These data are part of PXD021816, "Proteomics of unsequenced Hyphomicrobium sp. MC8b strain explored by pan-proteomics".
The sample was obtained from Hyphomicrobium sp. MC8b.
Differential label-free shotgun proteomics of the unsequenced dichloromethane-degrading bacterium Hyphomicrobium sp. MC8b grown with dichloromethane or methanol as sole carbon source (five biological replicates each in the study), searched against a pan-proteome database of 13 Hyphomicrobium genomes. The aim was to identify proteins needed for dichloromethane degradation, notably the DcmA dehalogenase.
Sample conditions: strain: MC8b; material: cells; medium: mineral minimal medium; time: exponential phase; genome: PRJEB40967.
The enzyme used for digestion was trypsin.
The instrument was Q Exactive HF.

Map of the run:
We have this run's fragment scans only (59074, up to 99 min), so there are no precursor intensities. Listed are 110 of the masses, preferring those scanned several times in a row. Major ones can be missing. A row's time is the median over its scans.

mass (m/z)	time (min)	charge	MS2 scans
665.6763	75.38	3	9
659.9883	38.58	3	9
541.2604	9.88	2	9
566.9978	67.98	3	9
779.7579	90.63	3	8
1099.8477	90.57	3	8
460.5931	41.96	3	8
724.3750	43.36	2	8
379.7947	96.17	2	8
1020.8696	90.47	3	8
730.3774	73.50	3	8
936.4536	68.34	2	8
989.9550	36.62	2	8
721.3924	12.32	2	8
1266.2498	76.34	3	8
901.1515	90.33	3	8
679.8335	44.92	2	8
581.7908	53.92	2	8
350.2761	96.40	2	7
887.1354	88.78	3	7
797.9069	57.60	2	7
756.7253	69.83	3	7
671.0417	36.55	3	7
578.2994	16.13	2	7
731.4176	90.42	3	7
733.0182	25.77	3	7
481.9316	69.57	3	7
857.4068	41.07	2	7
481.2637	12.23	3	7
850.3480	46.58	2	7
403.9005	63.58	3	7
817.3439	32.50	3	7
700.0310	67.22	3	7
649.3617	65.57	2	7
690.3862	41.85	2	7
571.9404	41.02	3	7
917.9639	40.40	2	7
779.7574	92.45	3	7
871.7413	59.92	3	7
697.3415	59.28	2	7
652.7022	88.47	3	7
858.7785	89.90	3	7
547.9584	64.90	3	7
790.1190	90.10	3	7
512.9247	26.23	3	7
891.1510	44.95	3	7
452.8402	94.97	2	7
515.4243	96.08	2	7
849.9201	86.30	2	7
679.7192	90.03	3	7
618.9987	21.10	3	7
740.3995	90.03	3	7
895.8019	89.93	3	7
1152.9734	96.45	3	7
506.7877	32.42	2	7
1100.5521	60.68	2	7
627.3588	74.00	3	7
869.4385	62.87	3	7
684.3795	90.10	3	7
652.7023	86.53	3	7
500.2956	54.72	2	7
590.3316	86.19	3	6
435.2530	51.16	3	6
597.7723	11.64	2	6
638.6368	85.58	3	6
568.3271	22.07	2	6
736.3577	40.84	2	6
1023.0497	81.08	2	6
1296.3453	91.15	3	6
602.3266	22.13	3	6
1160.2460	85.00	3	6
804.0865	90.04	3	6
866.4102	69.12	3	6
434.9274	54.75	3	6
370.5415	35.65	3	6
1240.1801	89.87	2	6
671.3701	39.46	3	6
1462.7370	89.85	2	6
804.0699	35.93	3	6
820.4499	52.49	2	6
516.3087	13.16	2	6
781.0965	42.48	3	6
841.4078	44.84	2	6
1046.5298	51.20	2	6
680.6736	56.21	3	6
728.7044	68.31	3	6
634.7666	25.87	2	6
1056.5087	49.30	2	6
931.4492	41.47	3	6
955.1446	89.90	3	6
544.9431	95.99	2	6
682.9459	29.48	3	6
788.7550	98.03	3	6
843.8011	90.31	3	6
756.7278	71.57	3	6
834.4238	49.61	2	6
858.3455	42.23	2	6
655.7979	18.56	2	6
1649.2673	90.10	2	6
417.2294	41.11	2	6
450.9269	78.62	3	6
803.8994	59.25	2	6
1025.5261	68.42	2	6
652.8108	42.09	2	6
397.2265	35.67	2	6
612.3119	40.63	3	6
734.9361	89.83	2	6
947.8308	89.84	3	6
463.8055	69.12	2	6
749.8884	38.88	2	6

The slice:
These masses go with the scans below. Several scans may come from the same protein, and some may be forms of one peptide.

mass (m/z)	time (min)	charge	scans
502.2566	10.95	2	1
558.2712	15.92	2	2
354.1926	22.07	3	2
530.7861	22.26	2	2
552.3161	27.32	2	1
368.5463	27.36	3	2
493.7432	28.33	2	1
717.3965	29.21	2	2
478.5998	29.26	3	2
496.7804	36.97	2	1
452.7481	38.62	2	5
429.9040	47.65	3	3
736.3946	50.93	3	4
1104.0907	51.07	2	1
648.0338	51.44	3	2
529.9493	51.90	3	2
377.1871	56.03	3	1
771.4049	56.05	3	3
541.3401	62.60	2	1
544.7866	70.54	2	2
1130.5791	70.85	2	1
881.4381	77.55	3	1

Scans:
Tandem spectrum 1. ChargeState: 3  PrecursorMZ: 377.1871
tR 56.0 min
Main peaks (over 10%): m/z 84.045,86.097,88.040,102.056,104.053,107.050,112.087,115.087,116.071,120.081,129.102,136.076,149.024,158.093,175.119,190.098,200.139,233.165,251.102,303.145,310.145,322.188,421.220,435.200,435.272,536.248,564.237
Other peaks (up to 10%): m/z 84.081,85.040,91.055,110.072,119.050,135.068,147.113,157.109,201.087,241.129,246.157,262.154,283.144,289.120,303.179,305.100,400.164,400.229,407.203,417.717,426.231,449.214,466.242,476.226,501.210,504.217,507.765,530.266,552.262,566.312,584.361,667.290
Peptide: DYREMLFR - confident, 99%
Fragment ions: y1 (175.12) | immonium L/I (86.10) | y2 (322.19) | immonium F (120.08) | immonium Y (136.08) | y3 (435.27) | a2 (251.10) | immonium M (104.05) | a1 (88.04) | y1-NH3 (158.09) | b3 (435.20) | immonium R-NH3 (112.09) | b4 (564.24) | a4 (536.25) | immonium E-H2O (84.05) | immonium E (102.06) | internal-YRE (449.21) | y4 (566.31) | y1-H2O (157.11) | y6++ (426.23) | y7++ (507.77) | y6-NH3++ (417.72) | a3 (407.20)

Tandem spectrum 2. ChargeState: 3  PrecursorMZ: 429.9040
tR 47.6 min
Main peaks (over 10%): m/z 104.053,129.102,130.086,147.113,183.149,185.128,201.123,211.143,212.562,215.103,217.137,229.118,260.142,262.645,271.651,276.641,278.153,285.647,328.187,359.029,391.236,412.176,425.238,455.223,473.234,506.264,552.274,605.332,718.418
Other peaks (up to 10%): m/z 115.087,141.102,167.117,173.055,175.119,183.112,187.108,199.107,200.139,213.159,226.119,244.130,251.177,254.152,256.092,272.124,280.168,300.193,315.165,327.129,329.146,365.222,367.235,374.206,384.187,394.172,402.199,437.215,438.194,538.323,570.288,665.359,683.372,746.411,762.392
Peptide: AKDGTPLVDIMK - confident, 99%
Fragment ions: y1-H2O (129.10) | y2 (278.15) | y1 (147.11) | internal-LVD (328.19) | y5 (605.33) | internal-DI-CO (201.12) | y4 (506.26) | y1-NH3 (130.09) | internal-PL-CO (183.15) | b6-H2O++ (276.64) | b5-H2O (455.22) | y3 (391.24) | immonium M (104.05) | internal-DI (229.12) | internal-VD (215.10) | b5 (473.23) | internal-PL (211.14) | b6-H2O (552.27) | internal-PLVD (425.24) | y6 (718.42) | y2-H2O (260.14) | b6++ (285.65) | b7 (683.37) | b2 (200.14) | b6 (570.29) | b3 (315.17) | b7-H2O (665.36) | internal-DG (173.06) | b2-NH3 (183.11) | internal-KDGT (402.20) | y3-NH3 (374.21) | internal-LV (213.16) | internal-VD-CO (187.11) | internal-KD (244.13) | internal-PLVDI (538.32) | internal-TP (199.11)

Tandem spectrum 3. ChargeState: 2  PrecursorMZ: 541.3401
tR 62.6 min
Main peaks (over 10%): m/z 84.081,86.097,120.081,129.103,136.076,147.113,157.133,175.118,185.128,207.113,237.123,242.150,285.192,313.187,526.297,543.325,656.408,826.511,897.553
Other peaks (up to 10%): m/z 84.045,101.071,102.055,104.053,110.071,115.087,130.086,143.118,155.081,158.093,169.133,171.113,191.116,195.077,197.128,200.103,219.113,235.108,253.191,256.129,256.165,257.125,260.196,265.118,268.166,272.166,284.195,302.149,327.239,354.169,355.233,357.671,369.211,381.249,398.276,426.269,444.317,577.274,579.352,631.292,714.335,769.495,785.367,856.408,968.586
Peptide: LAAGLLPGTLR - confident, 99%
Fragment ions: immonium L/I (86.10) | y5 (543.33) | b2 (185.13) | a2 (157.13) | y9 (897.55) | y6 (656.41) | internal-AGL (242.15) | y8 (826.51) | y1 (175.12) | b4 (313.19) | y5-NH3 (526.30) | a4 (285.19) | internal-AAG (200.10) | internal-GL-CO (143.12) | internal-GL (171.11) | internal-GLLP (381.25) | y10 (968.59) | internal-LPG (268.17) | a5 (398.28) | internal-GLL (284.20) | internal-AGLL (355.23) | internal-PGT (256.13) | internal-PG (155.08) | y5++ (272.17) | internal-LPGT (369.21) | b5 (426.27) | b3 (256.17) | y7 (769.50) | y1-NH3 (158.09)

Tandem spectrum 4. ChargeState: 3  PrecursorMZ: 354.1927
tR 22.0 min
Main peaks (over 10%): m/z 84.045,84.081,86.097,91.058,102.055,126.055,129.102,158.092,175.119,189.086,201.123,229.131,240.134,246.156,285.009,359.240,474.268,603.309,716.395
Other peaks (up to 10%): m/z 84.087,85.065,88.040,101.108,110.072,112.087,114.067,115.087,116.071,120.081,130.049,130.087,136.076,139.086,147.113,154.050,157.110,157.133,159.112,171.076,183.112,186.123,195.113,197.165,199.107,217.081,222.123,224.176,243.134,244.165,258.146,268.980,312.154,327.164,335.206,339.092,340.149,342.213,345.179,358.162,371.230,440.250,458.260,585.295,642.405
Peptide: SEKLEDIAR - confident, 99%
Fragment ions: immonium K-NH3 (84.08) | immonium L/I (86.10) | y2 (246.16) | y1 (175.12) | y3 (359.24) | a2 (189.09) | y4 (474.27) | immonium E-H2O (84.05) | y2-NH3 (229.13) | y6 (716.40) | internal-EK-H2O (240.13) | immonium E (102.06) | y1-NH3 (158.09) | y5 (603.31) | y5-H2O (585.30) | internal-LED (358.16) | immonium R-NH3 (112.09) | b4-H2O (440.25) | b4 (458.26) | immonium D (88.04) | b2 (217.08) | internal-EKL (371.23) | immonium K (101.11) | b3-H2O (327.16) | y1-H2O (157.11) | y3-NH3 (342.21) | internal-EK (258.15) | internal-LE (243.13) | internal-LED-H2O (340.15) | b3 (345.18)

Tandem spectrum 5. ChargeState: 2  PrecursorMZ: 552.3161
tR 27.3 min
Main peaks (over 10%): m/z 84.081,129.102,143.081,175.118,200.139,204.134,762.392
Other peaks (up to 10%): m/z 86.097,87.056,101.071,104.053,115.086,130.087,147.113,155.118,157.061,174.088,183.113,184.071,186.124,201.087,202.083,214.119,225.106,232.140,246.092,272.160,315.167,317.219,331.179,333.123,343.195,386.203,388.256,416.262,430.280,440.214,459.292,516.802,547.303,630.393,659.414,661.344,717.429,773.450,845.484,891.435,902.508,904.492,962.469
Peptide: AKMNSLAALGK - confident, 99%
Fragment ions: y1-H2O (129.10) | immonium K-NH3 (84.08) | y2 (204.13) | b2 (200.14) | immonium L/I (86.10) | y9 (904.49) | y3 (317.22) | y4 (388.26) | y5 (459.29) | y1 (147.11) | y2-H2O (186.12) | y1-NH3 (130.09) | b3 (331.18) | y7 (659.41) | y8 (773.45) | internal-SLAA (343.20) | immonium M (104.05) | internal-NSL (315.17) | b2-NH3 (183.11) | internal-MNS (333.12) | immonium N (87.06) | internal-NSLA (386.20) | internal-SLA (272.16) | y10++ (516.80)
Looks chimeric with: AAAETNMALGR (2+, m/z 552.78): b2 (143.08) | y1 (175.12) | b3 (214.12) | y2 (232.14) | y4 (416.26) | y5 (547.30) | y6 (661.34) | y7 (762.39) | y8 (891.44) | y9 (962.47)

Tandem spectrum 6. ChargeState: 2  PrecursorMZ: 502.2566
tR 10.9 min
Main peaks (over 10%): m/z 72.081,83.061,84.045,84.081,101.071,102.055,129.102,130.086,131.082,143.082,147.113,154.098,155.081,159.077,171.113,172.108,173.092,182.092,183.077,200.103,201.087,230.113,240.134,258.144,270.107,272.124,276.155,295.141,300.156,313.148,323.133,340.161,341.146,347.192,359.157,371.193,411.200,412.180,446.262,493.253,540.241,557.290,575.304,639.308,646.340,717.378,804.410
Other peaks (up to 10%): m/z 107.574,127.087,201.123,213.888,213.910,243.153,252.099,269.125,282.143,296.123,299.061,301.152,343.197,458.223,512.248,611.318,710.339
Peptide: QASAAEVAEK - confident, 99%
Fragment ions: y1 (147.11) | y1-H2O (129.10) | y3 (347.19) | b6-H2O (540.24) | y6 (646.34) | y2-H2O (258.14) | internal-AS-CO (131.08) | a2 (172.11) | y1-NH3 (130.09) | internal-AE (201.09) | immonium K-NH3 (84.08) | b2-H2O (182.09) | immonium E-H2O (84.05) | y4 (446.26) | internal-AEV (300.16) | y2 (276.16) | b3-NH3 (270.11) | b2-NH3 (183.08) | internal-AS (159.08) | b7-H2O (639.31) | b4-NH3 (341.15) | a1 (101.07) | immonium E (102.06) | immonium V (72.08) | y5 (575.30) | internal-SAAE (359.16) | y8 (804.41) | internal-ASA (230.11) | b2 (200.10) | b5-H2O (411.20) | b4-H2O (340.16) | internal-AA (143.08) | internal-AAE (272.12) | internal-AAEV (371.19) | y7 (717.38) | y5-H2O (557.29) | internal-VA (171.11) | prec-H2O++ (493.25) | b5-NH3 (412.18) | internal-AE-CO (173.09) | b3-H2O (269.13) | internal-AEV-H2O (282.14) | internal-ASAA (301.15)

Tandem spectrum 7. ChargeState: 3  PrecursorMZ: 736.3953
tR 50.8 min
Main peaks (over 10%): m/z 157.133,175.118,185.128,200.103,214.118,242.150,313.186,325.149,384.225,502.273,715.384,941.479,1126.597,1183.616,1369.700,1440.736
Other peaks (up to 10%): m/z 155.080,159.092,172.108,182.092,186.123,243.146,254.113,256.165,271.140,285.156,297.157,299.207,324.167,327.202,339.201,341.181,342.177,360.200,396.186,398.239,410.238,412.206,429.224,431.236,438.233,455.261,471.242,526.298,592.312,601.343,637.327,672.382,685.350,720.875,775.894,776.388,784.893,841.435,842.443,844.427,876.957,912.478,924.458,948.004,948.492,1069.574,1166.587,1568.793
Peptide: ALQAAAIQAWGGKPENVAAGQR - confident, 99%
Fragment ions: y9 (941.48) | y12 (1183.62) | a2 (157.13) | b3 (313.19) | y13 (1369.70) | y14 (1440.74) | b2 (185.13) | internal-NV (214.12) | y5 (502.27) | internal-LQ (242.15) | b4 (384.23) | y7 (715.38) | y11 (1126.60) | internal-QA (200.10) | y1 (175.12) | b5 (455.26) | internal-QAAA (342.18) | internal-GK (186.12) | internal-QAA (271.14) | internal-GGK (243.15) | y15-NH3++ (776.39) | y15 (1568.79) | internal-AAAI (327.20) | b5-NH3 (438.23) | y14++ (720.88) | y13++ (685.35) | immonium W (159.09) | y10 (1069.57) | b6 (526.30) | y4 (431.24) | y19++ (948.00) | y15++ (784.89) | y12++ (592.31) | y9++ (471.24) | internal-QA-CO (172.11) | y16++ (841.44) | y17++ (876.96) | internal-WGGK (429.22) | y3 (360.20) | y8 (844.43) | y18++ (912.48) | internal-NVA (285.16) | y9-NH3 (924.46) | internal-AAI (256.17) | y6 (601.34) | y12-NH3 (1166.59) | y15-H2O++ (775.89)

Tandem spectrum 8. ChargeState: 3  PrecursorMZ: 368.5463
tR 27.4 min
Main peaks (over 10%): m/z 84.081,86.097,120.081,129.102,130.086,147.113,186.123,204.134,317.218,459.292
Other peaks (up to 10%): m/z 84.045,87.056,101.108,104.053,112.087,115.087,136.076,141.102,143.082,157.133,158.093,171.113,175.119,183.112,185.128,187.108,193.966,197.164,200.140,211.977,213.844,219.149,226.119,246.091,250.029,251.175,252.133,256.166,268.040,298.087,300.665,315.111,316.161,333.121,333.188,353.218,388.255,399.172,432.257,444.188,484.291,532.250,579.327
Same neutral mass as scan 5, in a different charge state and at about the same time. Shared peaks include scan 5's b2, y1, y2, y3, y4 and y5.
Peptide: AKMNSLAALGK - confident, 99%
Fragment ions: immonium L/I (86.10) | y1-H2O (129.10) | y2 (204.13) | immonium K-NH3 (84.08) | y3 (317.22) | y1 (147.11) | y2-H2O (186.12) | y5 (459.29) | y1-NH3 (130.09) | immonium M (104.05) | y4 (388.26) | internal-LA-CO (157.13) | b2 (200.14) | internal-AA-CO (115.09) | internal-MN (246.09) | internal-AA (143.08) | y2-NH3 (187.11) | b5 (532.25) | internal-LA (185.13) | internal-LG (171.11) | immonium N (87.06) | internal-LAA (256.17) | internal-MNS (333.12) | b2-NH3 (183.11) | internal-MNS-H2O (315.11) | immonium K (101.11)

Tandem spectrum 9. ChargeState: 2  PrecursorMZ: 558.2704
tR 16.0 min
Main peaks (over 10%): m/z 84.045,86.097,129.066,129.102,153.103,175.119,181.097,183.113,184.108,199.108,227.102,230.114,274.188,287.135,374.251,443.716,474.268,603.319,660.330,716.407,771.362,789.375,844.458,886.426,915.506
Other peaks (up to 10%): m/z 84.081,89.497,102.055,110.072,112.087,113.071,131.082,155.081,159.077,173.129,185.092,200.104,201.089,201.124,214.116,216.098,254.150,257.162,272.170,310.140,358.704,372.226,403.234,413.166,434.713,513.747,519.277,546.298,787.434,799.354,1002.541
Peptide: AGTPEGEAEVR - confident, 99%
Fragment ions: y6 (660.33) | y7 (789.38) | y8 (886.43) | y2 (274.19) | internal-TP (199.11) | y8++ (443.72) | y1 (175.12) | y4 (474.27) | internal-PE (227.10) | immonium E-H2O (84.05) | internal-TP-H2O (181.10) | y7-H2O (771.36) | b3 (230.11) | b2 (129.07) | y10-H2O++ (513.75) | internal-GT (159.08) | internal-GT-CO (131.08) | y2-NH3 (257.16) | internal-PEGE (413.17) | y8-H2O++ (434.71) | y3 (403.23) | internal-EA (201.09) | immonium R-NH3 (112.09) | immonium E (102.06)

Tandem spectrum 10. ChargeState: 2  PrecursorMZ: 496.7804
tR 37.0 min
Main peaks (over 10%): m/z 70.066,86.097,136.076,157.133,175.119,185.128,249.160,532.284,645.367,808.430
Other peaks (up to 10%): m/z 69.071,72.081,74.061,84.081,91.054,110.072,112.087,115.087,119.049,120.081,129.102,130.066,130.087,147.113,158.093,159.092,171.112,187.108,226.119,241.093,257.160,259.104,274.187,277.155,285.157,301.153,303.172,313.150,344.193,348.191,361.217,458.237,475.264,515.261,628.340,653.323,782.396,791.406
Peptide: AIYLGNSVR - confident, 99%
Fragment ions: immonium Y (136.08) | a2 (157.13) | immonium L/I (86.10) | y5 (532.28) | y7 (808.43) | y6 (645.37) | b2 (185.13) | internal-IY-CO (249.16) | y1 (175.12) | b3 (348.19) | y3-NH3 (344.19) | y5-NH3 (515.26) | internal-GNS (259.10) | internal-IY (277.16) | y4 (475.26) | immonium V (72.08) | y1-NH3 (158.09) | y3 (361.22) | y2 (274.19) | y7-NH3 (791.41) | y6-NH3 (628.34) | internal-GNS-H2O (241.09) | immonium R-NH3 (112.09) | y2-NH3 (257.16) | internal-SV (187.11) | y4-NH3 (458.24) | internal-LG (171.11) | internal-LGN (285.16) | internal-NSV (301.15)

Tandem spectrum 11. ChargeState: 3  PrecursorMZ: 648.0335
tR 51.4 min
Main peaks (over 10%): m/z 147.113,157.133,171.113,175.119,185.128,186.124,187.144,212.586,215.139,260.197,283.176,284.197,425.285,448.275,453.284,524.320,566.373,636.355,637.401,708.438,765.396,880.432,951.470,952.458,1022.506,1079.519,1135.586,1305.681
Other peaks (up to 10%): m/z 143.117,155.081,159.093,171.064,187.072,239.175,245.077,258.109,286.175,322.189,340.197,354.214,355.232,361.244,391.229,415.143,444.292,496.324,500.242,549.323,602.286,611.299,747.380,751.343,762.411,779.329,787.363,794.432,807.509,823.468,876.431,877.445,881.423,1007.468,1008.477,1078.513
Peptide: ALVAPGKGILAADESTSTIK - confident, 99%
Fragment ions: a2 (157.13) | b2 (185.13) | internal-TI-CO (187.14) | b3 (284.20) | internal-PGK (283.18) | y10 (1022.51) | y9 (951.47) | y8 (880.43) | y11 (1135.59) | y13 (1305.68) | b7 (637.40) | y6 (636.36) | y7 (765.40) | internal-PGKGI (453.28) | y1 (147.11) | internal-GK (186.12) | internal-TI (215.14) | y4 (448.28) | internal-VA (171.11) | y2 (260.20) | y3 (361.24) | internal-VA-CO (143.12) | y5 (549.32) | b9 (807.51) | internal-AD (187.07) | internal-PGKG (340.20) | y16++ (794.43) | y7-H2O (747.38) | internal-PG (155.08) | b11++ (496.32) | b4 (355.23) | internal-APGK (354.21) | internal-AAD (258.11) | internal-DE (245.08)

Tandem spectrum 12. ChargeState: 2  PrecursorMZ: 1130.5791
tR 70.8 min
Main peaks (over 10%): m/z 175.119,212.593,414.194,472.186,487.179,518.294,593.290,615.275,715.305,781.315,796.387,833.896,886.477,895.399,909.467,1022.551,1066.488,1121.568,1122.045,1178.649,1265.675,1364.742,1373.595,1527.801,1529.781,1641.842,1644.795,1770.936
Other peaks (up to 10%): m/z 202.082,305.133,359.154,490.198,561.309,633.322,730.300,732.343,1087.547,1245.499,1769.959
Peptide: ATEGMKNYVSGVILYDETIR selected as M+1 - fairly confident, 90%
Fragment ions: y11 (1265.68) | y14 (1641.84) | y12 (1364.74) | y13 (1527.80) | y4 (518.29) | y10 (1178.65) | y8 (1022.55) | y1 (175.12) | y7 (909.47) | b8 (895.40) | prec-NH3++ (1121.57) | b7-NH3 (715.31) | y6 (796.39) | b5-H2O (472.19) | b4 (359.15) | y15 (1769.96) | b7 (732.34) | b5 (490.20) | y5 (633.32)

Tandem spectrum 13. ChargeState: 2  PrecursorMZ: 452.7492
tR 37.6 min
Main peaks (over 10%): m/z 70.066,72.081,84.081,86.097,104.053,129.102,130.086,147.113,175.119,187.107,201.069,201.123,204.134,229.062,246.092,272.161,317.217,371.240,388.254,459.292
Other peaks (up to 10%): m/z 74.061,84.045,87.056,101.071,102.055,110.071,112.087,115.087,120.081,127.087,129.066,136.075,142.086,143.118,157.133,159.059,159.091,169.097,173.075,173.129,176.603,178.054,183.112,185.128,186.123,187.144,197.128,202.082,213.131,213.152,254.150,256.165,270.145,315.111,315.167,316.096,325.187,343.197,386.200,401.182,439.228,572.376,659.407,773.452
Against scan 8, this peptide measures about 199.13 Da lighter. Shared peaks include scan 8's y1, y2, y3, y4 and y5.
Peptide: MNSLAALGK - confident, 99%
Fragment ions: immonium M (104.05) | immonium L/I (86.10) | y2 (204.13) | y3 (317.22) | immonium K-NH3 (84.08) | y1-H2O (129.10) | y2-NH3 (187.11) | y5 (459.29) | y1 (147.11) | y4 (388.25) | internal-SLA (272.16) | y1-NH3 (130.09) | b2-NH3 (229.06) | b2 (246.09) | internal-SL (201.12) | internal-SLAA (343.20) | y2-H2O (186.12) | y7 (659.41) | internal-NSL (315.17) | b3-H2O (315.11) | internal-SL-CO (173.13) | y6 (572.38) | internal-LAA (256.17) | y8 (773.45) | b3-NH3 (316.10) | internal-NS (202.08) | internal-LA-CO (157.13) | immonium N (87.06) | internal-NSLA (386.20) | internal-SL-H2O (183.11) | internal-LA (185.13) | internal-SLA-H2O (254.15)

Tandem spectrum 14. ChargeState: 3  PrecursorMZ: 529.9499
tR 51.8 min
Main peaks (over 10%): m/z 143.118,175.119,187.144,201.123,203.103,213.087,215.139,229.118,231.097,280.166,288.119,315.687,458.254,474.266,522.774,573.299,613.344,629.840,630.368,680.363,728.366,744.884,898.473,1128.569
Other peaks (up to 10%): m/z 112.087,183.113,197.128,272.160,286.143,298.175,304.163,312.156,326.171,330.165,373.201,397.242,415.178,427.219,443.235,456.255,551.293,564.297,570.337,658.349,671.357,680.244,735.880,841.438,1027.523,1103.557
Peptide: VETITEGLDGLRER - confident, 99%
Fragment ions: y5++ (315.69) | a2 (201.12) | internal-TI-CO (187.14) | y10++ (573.30) | b2 (229.12) | y12++ (680.36) | y8++ (458.25) | y5 (630.37) | y1 (175.12) | internal-ET (231.10) | y5-NH3 (613.34) | y8-NH3 (898.47) | y11++ (629.84) | internal-ET-CO (203.10) | internal-TI (215.14) | internal-ET-H2O (213.09) | y6-NH3 (728.37) | b11 (1128.57) | internal-TEG (288.12) | y13++ (744.88) | y9++ (522.77) | b3-H2O (312.16) | b3 (330.17) | y3-NH3 (443.24) | y2 (304.16) | y12-H2O++ (671.36) | y10-H2O++ (564.30) | internal-TI-H2O (197.13) | y6++ (373.20) | y13-H2O++ (735.88) | internal-GLRE (456.26) | immonium R-NH3 (112.09) | y9-NH3 (1027.52) | internal-EGLD (415.18)

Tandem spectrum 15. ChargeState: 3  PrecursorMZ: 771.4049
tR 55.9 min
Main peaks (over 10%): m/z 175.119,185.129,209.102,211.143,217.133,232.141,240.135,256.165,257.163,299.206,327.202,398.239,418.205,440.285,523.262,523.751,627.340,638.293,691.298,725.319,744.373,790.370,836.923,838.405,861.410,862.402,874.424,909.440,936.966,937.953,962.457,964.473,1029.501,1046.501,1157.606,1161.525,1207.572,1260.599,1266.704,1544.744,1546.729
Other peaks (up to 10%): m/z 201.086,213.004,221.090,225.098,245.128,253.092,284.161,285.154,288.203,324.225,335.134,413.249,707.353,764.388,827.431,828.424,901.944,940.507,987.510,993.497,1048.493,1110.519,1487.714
Peptide: no peptide assigned

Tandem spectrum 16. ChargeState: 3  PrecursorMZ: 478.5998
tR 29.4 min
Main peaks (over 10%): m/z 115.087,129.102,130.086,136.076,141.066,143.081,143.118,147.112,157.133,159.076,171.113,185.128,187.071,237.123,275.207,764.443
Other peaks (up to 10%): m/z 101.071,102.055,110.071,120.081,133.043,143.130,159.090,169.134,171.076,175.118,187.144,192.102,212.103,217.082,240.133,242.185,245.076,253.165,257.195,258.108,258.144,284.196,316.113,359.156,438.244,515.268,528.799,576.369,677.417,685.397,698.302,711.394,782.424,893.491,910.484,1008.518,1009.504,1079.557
Peptide: GILAADESTSTIKK - confident, 99%
Fragment ions: a2 (143.12) | y1-H2O (129.10) | y1 (147.11) | b2 (171.11) | y7 (764.44) | y1-NH3 (130.09) | y2 (275.21) | internal-AAD (258.11) | y10 (1079.56) | y9 (1008.52) | y6 (677.42) | immonium E (102.06) | y5 (576.37) | b3 (284.20) | y8 (893.49) | y2-H2O (257.20) | internal-ADE (316.11) | y8-H2O++ (438.24)

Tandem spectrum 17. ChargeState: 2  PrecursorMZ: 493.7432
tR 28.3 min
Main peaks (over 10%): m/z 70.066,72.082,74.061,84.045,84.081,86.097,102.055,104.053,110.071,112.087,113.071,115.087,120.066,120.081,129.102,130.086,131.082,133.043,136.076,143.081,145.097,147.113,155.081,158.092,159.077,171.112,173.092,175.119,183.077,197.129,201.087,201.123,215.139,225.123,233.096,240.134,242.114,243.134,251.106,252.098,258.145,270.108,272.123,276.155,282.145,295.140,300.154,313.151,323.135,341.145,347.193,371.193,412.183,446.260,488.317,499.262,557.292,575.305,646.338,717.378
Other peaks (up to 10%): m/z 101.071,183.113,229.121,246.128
Against scan 6, the neutral mass is about 17.03 Da lighter. Shared peaks include that scan's y1, y2, y3, y4, y5, y6 and y7. Shifted by that mass: that scan's b2 to 183.08.
Peptide: (pyro)-QASAAEVAEK - confident, 99%
Fragment ions: y3 (347.19) | y1 (147.11) | y1-H2O (129.10) | b4 (341.15) | b3 (270.11) | immonium K-NH3 (84.08) | y2-H2O (258.15) | y6 (646.34) | y4 (446.26) | internal-AEV (300.15) | b4-H2O (323.14) | y1-NH3 (130.09) | y2 (276.16) | y5 (575.31) | b2 (183.08) | a2 (155.08) | immonium E (102.06) | a4 (313.15) | immonium V (72.08) | a1 (84.05) | b3-H2O (252.10) | internal-AAE (272.12) | internal-AAEV (371.19) | b5 (412.18) | y7 (717.38) | a3 (242.11) | y5-H2O (557.29) | internal-AEV-H2O (282.15) | immonium Q (101.07)

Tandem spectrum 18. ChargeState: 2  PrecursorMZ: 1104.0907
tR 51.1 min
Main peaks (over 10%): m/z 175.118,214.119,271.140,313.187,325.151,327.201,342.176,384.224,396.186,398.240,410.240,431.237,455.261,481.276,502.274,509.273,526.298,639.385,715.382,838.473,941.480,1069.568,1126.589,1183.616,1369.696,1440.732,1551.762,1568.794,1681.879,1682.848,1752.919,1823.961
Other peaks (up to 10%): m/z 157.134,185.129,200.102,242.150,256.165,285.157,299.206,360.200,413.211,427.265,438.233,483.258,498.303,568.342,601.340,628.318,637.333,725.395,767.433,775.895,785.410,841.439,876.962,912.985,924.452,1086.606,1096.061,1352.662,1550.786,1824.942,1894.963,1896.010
The same neutral mass as scan 7, in a different charge state and at about the same time. Shared peaks include that scan's y10, y11, y12, y13, y14, y15, y16++ and y17++.
Peptide: ALQAAAIQAWGGKPENVAAGQR - confident, 99%
Fragment ions: y9 (941.48) | y12 (1183.62) | y15 (1568.79) | y13 (1369.70) | y14 (1440.73) | b6 (526.30) | b5 (455.26) | b3 (313.19) | y15-NH3 (1551.76) | y17 (1752.92) | y16 (1681.88) | b4 (384.22) | y11 (1126.59) | y5 (502.27) | b7 (639.39) | y10 (1069.57) | y1 (175.12) | b6-NH3 (509.27) | y18 (1823.96) | y7 (715.38) | internal-AAAI (327.20) | internal-NV (214.12) | b9 (838.47) | y4 (431.24) | internal-QAAA (342.18) | internal-QAA (271.14) | y3 (360.20) | b5-NH3 (438.23) | a6 (498.30) | y16++ (841.44) | b2 (185.13) | y15-H2O (1550.79) | internal-NVA (285.16) | internal-LQ (242.15) | b8 (767.43) | a2 (157.13) | y19 (1894.96) | y15-H2O++ (775.90) | internal-QA (200.10) | y9-NH3 (924.45) | y17++ (876.96) | a5 (427.27) | y6 (601.34) | y13-NH3 (1352.66) | internal-AAI (256.17)

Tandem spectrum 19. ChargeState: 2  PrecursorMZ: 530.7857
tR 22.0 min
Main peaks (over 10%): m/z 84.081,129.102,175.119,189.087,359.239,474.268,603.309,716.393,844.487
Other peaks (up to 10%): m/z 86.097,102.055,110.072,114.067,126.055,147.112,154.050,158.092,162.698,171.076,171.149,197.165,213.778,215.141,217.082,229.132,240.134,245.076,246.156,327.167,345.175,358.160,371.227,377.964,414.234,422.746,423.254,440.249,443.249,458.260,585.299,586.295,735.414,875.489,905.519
Same neutral mass as scan 4, at another charge and at about the same time. Shared peaks include that scan's b3, b4, y1, y2, y3, y4, y5 and y6.
Peptide: SEKLEDIAR - confident, 99%
Fragment ions: y6 (716.39) | immonium K-NH3 (84.08) | y5 (603.31) | y3 (359.24) | a2 (189.09) | y1 (175.12) | y7 (844.49) | y4 (474.27) | y7++ (422.75) | immonium L/I (86.10) | y7-NH3++ (414.23) | b4 (458.26) | internal-LED (358.16) | b2 (217.08) | b4-H2O (440.25) | y5-H2O (585.30) | y2 (246.16) | y2-NH3 (229.13) | internal-EKL (371.23) | y1-NH3 (158.09) | immonium E (102.06) | b3 (345.18) | internal-ED (245.08) | b3-H2O (327.17)

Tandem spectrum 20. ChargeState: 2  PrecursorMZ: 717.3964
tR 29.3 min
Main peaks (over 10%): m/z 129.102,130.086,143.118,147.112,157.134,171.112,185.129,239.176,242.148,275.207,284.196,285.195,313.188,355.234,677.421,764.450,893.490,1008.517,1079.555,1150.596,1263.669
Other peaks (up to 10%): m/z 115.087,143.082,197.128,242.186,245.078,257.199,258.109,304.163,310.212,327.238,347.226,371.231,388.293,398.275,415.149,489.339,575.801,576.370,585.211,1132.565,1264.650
The same neutral mass as scan 16, at another charge and at about the same time. Recurring here: that scan's y1, y2, y5, y6, y7, y8, y9 and y10.
Peptide: GILAADESTSTIKK - confident, 99%
Fragment ions: a2 (143.12) | b3 (284.20) | b2 (171.11) | y10 (1079.56) | y11 (1150.60) | y9 (1008.52) | y1-H2O (129.10) | y7 (764.45) | y8 (893.49) | y2 (275.21) | internal-LA (185.13) | internal-LA-CO (157.13) | b4 (355.23) | y12 (1263.67) | y1 (147.11) | y6 (677.42) | y1-NH3 (130.09) | y5 (576.37) | y11++ (575.80) | y4 (489.34) | internal-DE (245.08) | internal-AA (143.08) | y3 (388.29) | internal-IK (242.19) | a4 (327.24) | y2-H2O (257.20) | internal-AA-CO (115.09) | internal-AAD (258.11)

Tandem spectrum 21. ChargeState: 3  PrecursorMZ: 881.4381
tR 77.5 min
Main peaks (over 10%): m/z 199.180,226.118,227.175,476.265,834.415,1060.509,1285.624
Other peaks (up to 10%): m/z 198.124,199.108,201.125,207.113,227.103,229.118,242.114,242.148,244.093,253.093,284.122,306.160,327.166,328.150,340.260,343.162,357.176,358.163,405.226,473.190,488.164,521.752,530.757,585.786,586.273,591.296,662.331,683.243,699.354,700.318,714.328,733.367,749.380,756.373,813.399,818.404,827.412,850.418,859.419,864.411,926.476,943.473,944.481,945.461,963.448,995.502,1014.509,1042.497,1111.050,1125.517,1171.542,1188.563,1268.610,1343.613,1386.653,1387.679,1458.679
Peptide: LLLDEDGAVSATATPQPETAADAVMR - confident, 99%
Fragment ions: y10 (1060.51) | y12 (1285.62) | internal-PQ (226.12) | y4 (476.27) | a2 (199.18) | y8 (834.42) | b2 (227.18) | y7 (733.37) | y6 (662.33) | internal-TP (199.11) | y9 (963.45) | b8 (827.41) | y11-NH3 (1171.54) | internal-PE (227.10) | internal-PQ-CO (198.12) | y5 (591.30) | b9 (926.48) | y10++ (530.76) | y9-H2O (945.46) | y11 (1188.56) | y13 (1386.65) | internal-DGA (244.09) | y10-H2O (1042.50) | y2 (306.16) | y11-H2O++ (585.79) | y3 (405.23) | internal-LD-CO (201.13) | internal-ADAV (357.18) | internal-LDE (358.16) | internal-DGAV (343.16) | b7 (756.37) | y10-H2O++ (521.75) | internal-LDED (473.19) | internal-PET (328.15) | internal-TPQ (327.17) | b6 (699.35) | y11-NH3++ (586.27) | y12-NH3 (1268.61) | internal-LD (229.12) | b10-H2O (995.50) | b3 (340.26)

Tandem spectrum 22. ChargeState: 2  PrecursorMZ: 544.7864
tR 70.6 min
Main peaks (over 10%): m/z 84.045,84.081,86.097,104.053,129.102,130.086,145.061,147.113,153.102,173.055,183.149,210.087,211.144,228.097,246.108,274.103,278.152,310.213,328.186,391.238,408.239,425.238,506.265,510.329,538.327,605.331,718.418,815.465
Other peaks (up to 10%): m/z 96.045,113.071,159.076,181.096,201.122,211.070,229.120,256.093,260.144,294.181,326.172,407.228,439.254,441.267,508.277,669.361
Against scan 2, this peptide measures about 199.13 Da lighter. The peaks in common include scan 2's y1, y2, y3, y4, y5 and y6. Moved by the same mass: that scan's b5 to 274.10 (b3 here).
Peptide: DGTPLVDIMK - confident, 99%
Fragment ions: internal-PLVD (425.24) | internal-PL-CO (183.15) | y5 (605.33) | y1 (147.11) | internal-PL (211.14) | y7 (815.47) | y2 (278.15) | y6 (718.42) | b2 (173.06) | y1-NH3 (130.09) | y1-H2O (129.10) | internal-LVD (328.19) | y4 (506.27) | y3 (391.24) | immonium L/I (86.10) | immonium K-NH3 (84.08) | y7++ (408.24) | immonium M (104.05) | internal-PLV (310.21) | b3 (274.10) | a3 (246.11) | a2 (145.06) | b3-H2O (256.09) | internal-LVDI (441.27) | internal-PLVDIM (669.36) | y2-H2O (260.14) | internal-DI (229.12) | internal-DI-CO (201.12) | internal-GT (159.08)

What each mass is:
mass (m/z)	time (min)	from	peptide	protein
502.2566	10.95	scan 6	QASAAEVAEK	a variant or close relative of Probable fructose-bisphosphate aldolase class 1 (A0A1I7MZJ4)
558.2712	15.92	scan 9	AGTPEGEAEVR	Probable branched-chain-amino-acid aminotransferase (A0A1I7NQQ0)
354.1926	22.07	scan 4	SEKLEDIAR	a variant or close relative of Probable fructose-bisphosphate aldolase class 1 (A0A1I7MZJ4)
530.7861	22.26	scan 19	SEKLEDIAR	a variant or close relative of Probable fructose-bisphosphate aldolase class 1 (A0A1I7MZJ4)
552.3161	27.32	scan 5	AKMNSLAALGK	Probable fructose-bisphosphate aldolase class 1 (A0A1I7MZJ4)
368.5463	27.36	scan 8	AKMNSLAALGK	Probable fructose-bisphosphate aldolase class 1 (A0A1I7MZJ4)
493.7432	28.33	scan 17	(pyro)-QASAAEVAEK	a variant or close relative of Probable fructose-bisphosphate aldolase class 1 (A0A1I7MZJ4)
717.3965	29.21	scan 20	GILAADESTSTIKK	Probable fructose-bisphosphate aldolase class 1 (A0A1I7MZJ4)
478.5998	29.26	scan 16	GILAADESTSTIKK	Probable fructose-bisphosphate aldolase class 1 (A0A1I7MZJ4)
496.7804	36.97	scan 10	AIYLGNSVR	Probable branched-chain-amino-acid aminotransferase (A0A1I7NQQ0)
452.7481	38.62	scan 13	MNSLAALGK	Probable fructose-bisphosphate aldolase class 1 (A0A1I7MZJ4)
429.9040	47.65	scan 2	AKDGTPLVDIMK	Probable fructose-bisphosphate aldolase class 1 (A0A1I7MZJ4)
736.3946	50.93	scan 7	ALQAAAIQAWGGKPENVAAGQR	Probable fructose-bisphosphate aldolase class 1 (A0A1I7MZJ4)
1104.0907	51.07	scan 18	ALQAAAIQAWGGKPENVAAGQR	Probable fructose-bisphosphate aldolase class 1 (A0A1I7MZJ4)
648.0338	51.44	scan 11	ALVAPGKGILAADESTSTIK	Probable fructose-bisphosphate aldolase class 1 (A0A1I7MZJ4)
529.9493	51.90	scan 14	VETITEGLDGLRER	a variant or close relative of Probable fructose-bisphosphate aldolase class 1 (A0A1I7MZJ4)
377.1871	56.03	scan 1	DYREMLFR	Probable fructose-bisphosphate aldolase class 1 (A0A1I7MZJ4)
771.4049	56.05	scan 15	unknown	-
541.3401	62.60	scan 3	LAAGLLPGTLR	Probable branched-chain-amino-acid aminotransferase (A0A1I7NQQ0)
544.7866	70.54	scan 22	DGTPLVDIMK	Probable fructose-bisphosphate aldolase class 1 (A0A1I7MZJ4)
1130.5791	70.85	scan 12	ATEGMKNYVSGVILYDETIR selected as M+1	Probable fructose-bisphosphate aldolase class 1 (A0A1I7MZJ4)
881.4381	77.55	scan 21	LLLDEDGAVSATATPQPETAADAVMR	Probable branched-chain-amino-acid aminotransferase (A0A1I7NQQ0)

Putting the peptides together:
- Scans 1, 2, 4, 5, 6, 7, 8, 11, 12, 13, 14, 16, 17, 18, 19, 20 and 22: 12 peptides of Probable fructose-bisphosphate aldolase class 1 (SAMN04488557_0846, A0A1I7MZJ4, Hyphomicrobium facile) or of its close relatives.
- Scans 3, 9, 10 and 21: 4 peptides of Probable branched-chain-amino-acid aminotransferase (SAMN04488557_2902, A0A1I7NQQ0, Hyphomicrobium facile). These scans cover residues 241-251, 476-501, 572-582 and 606-614 of its 634 residues.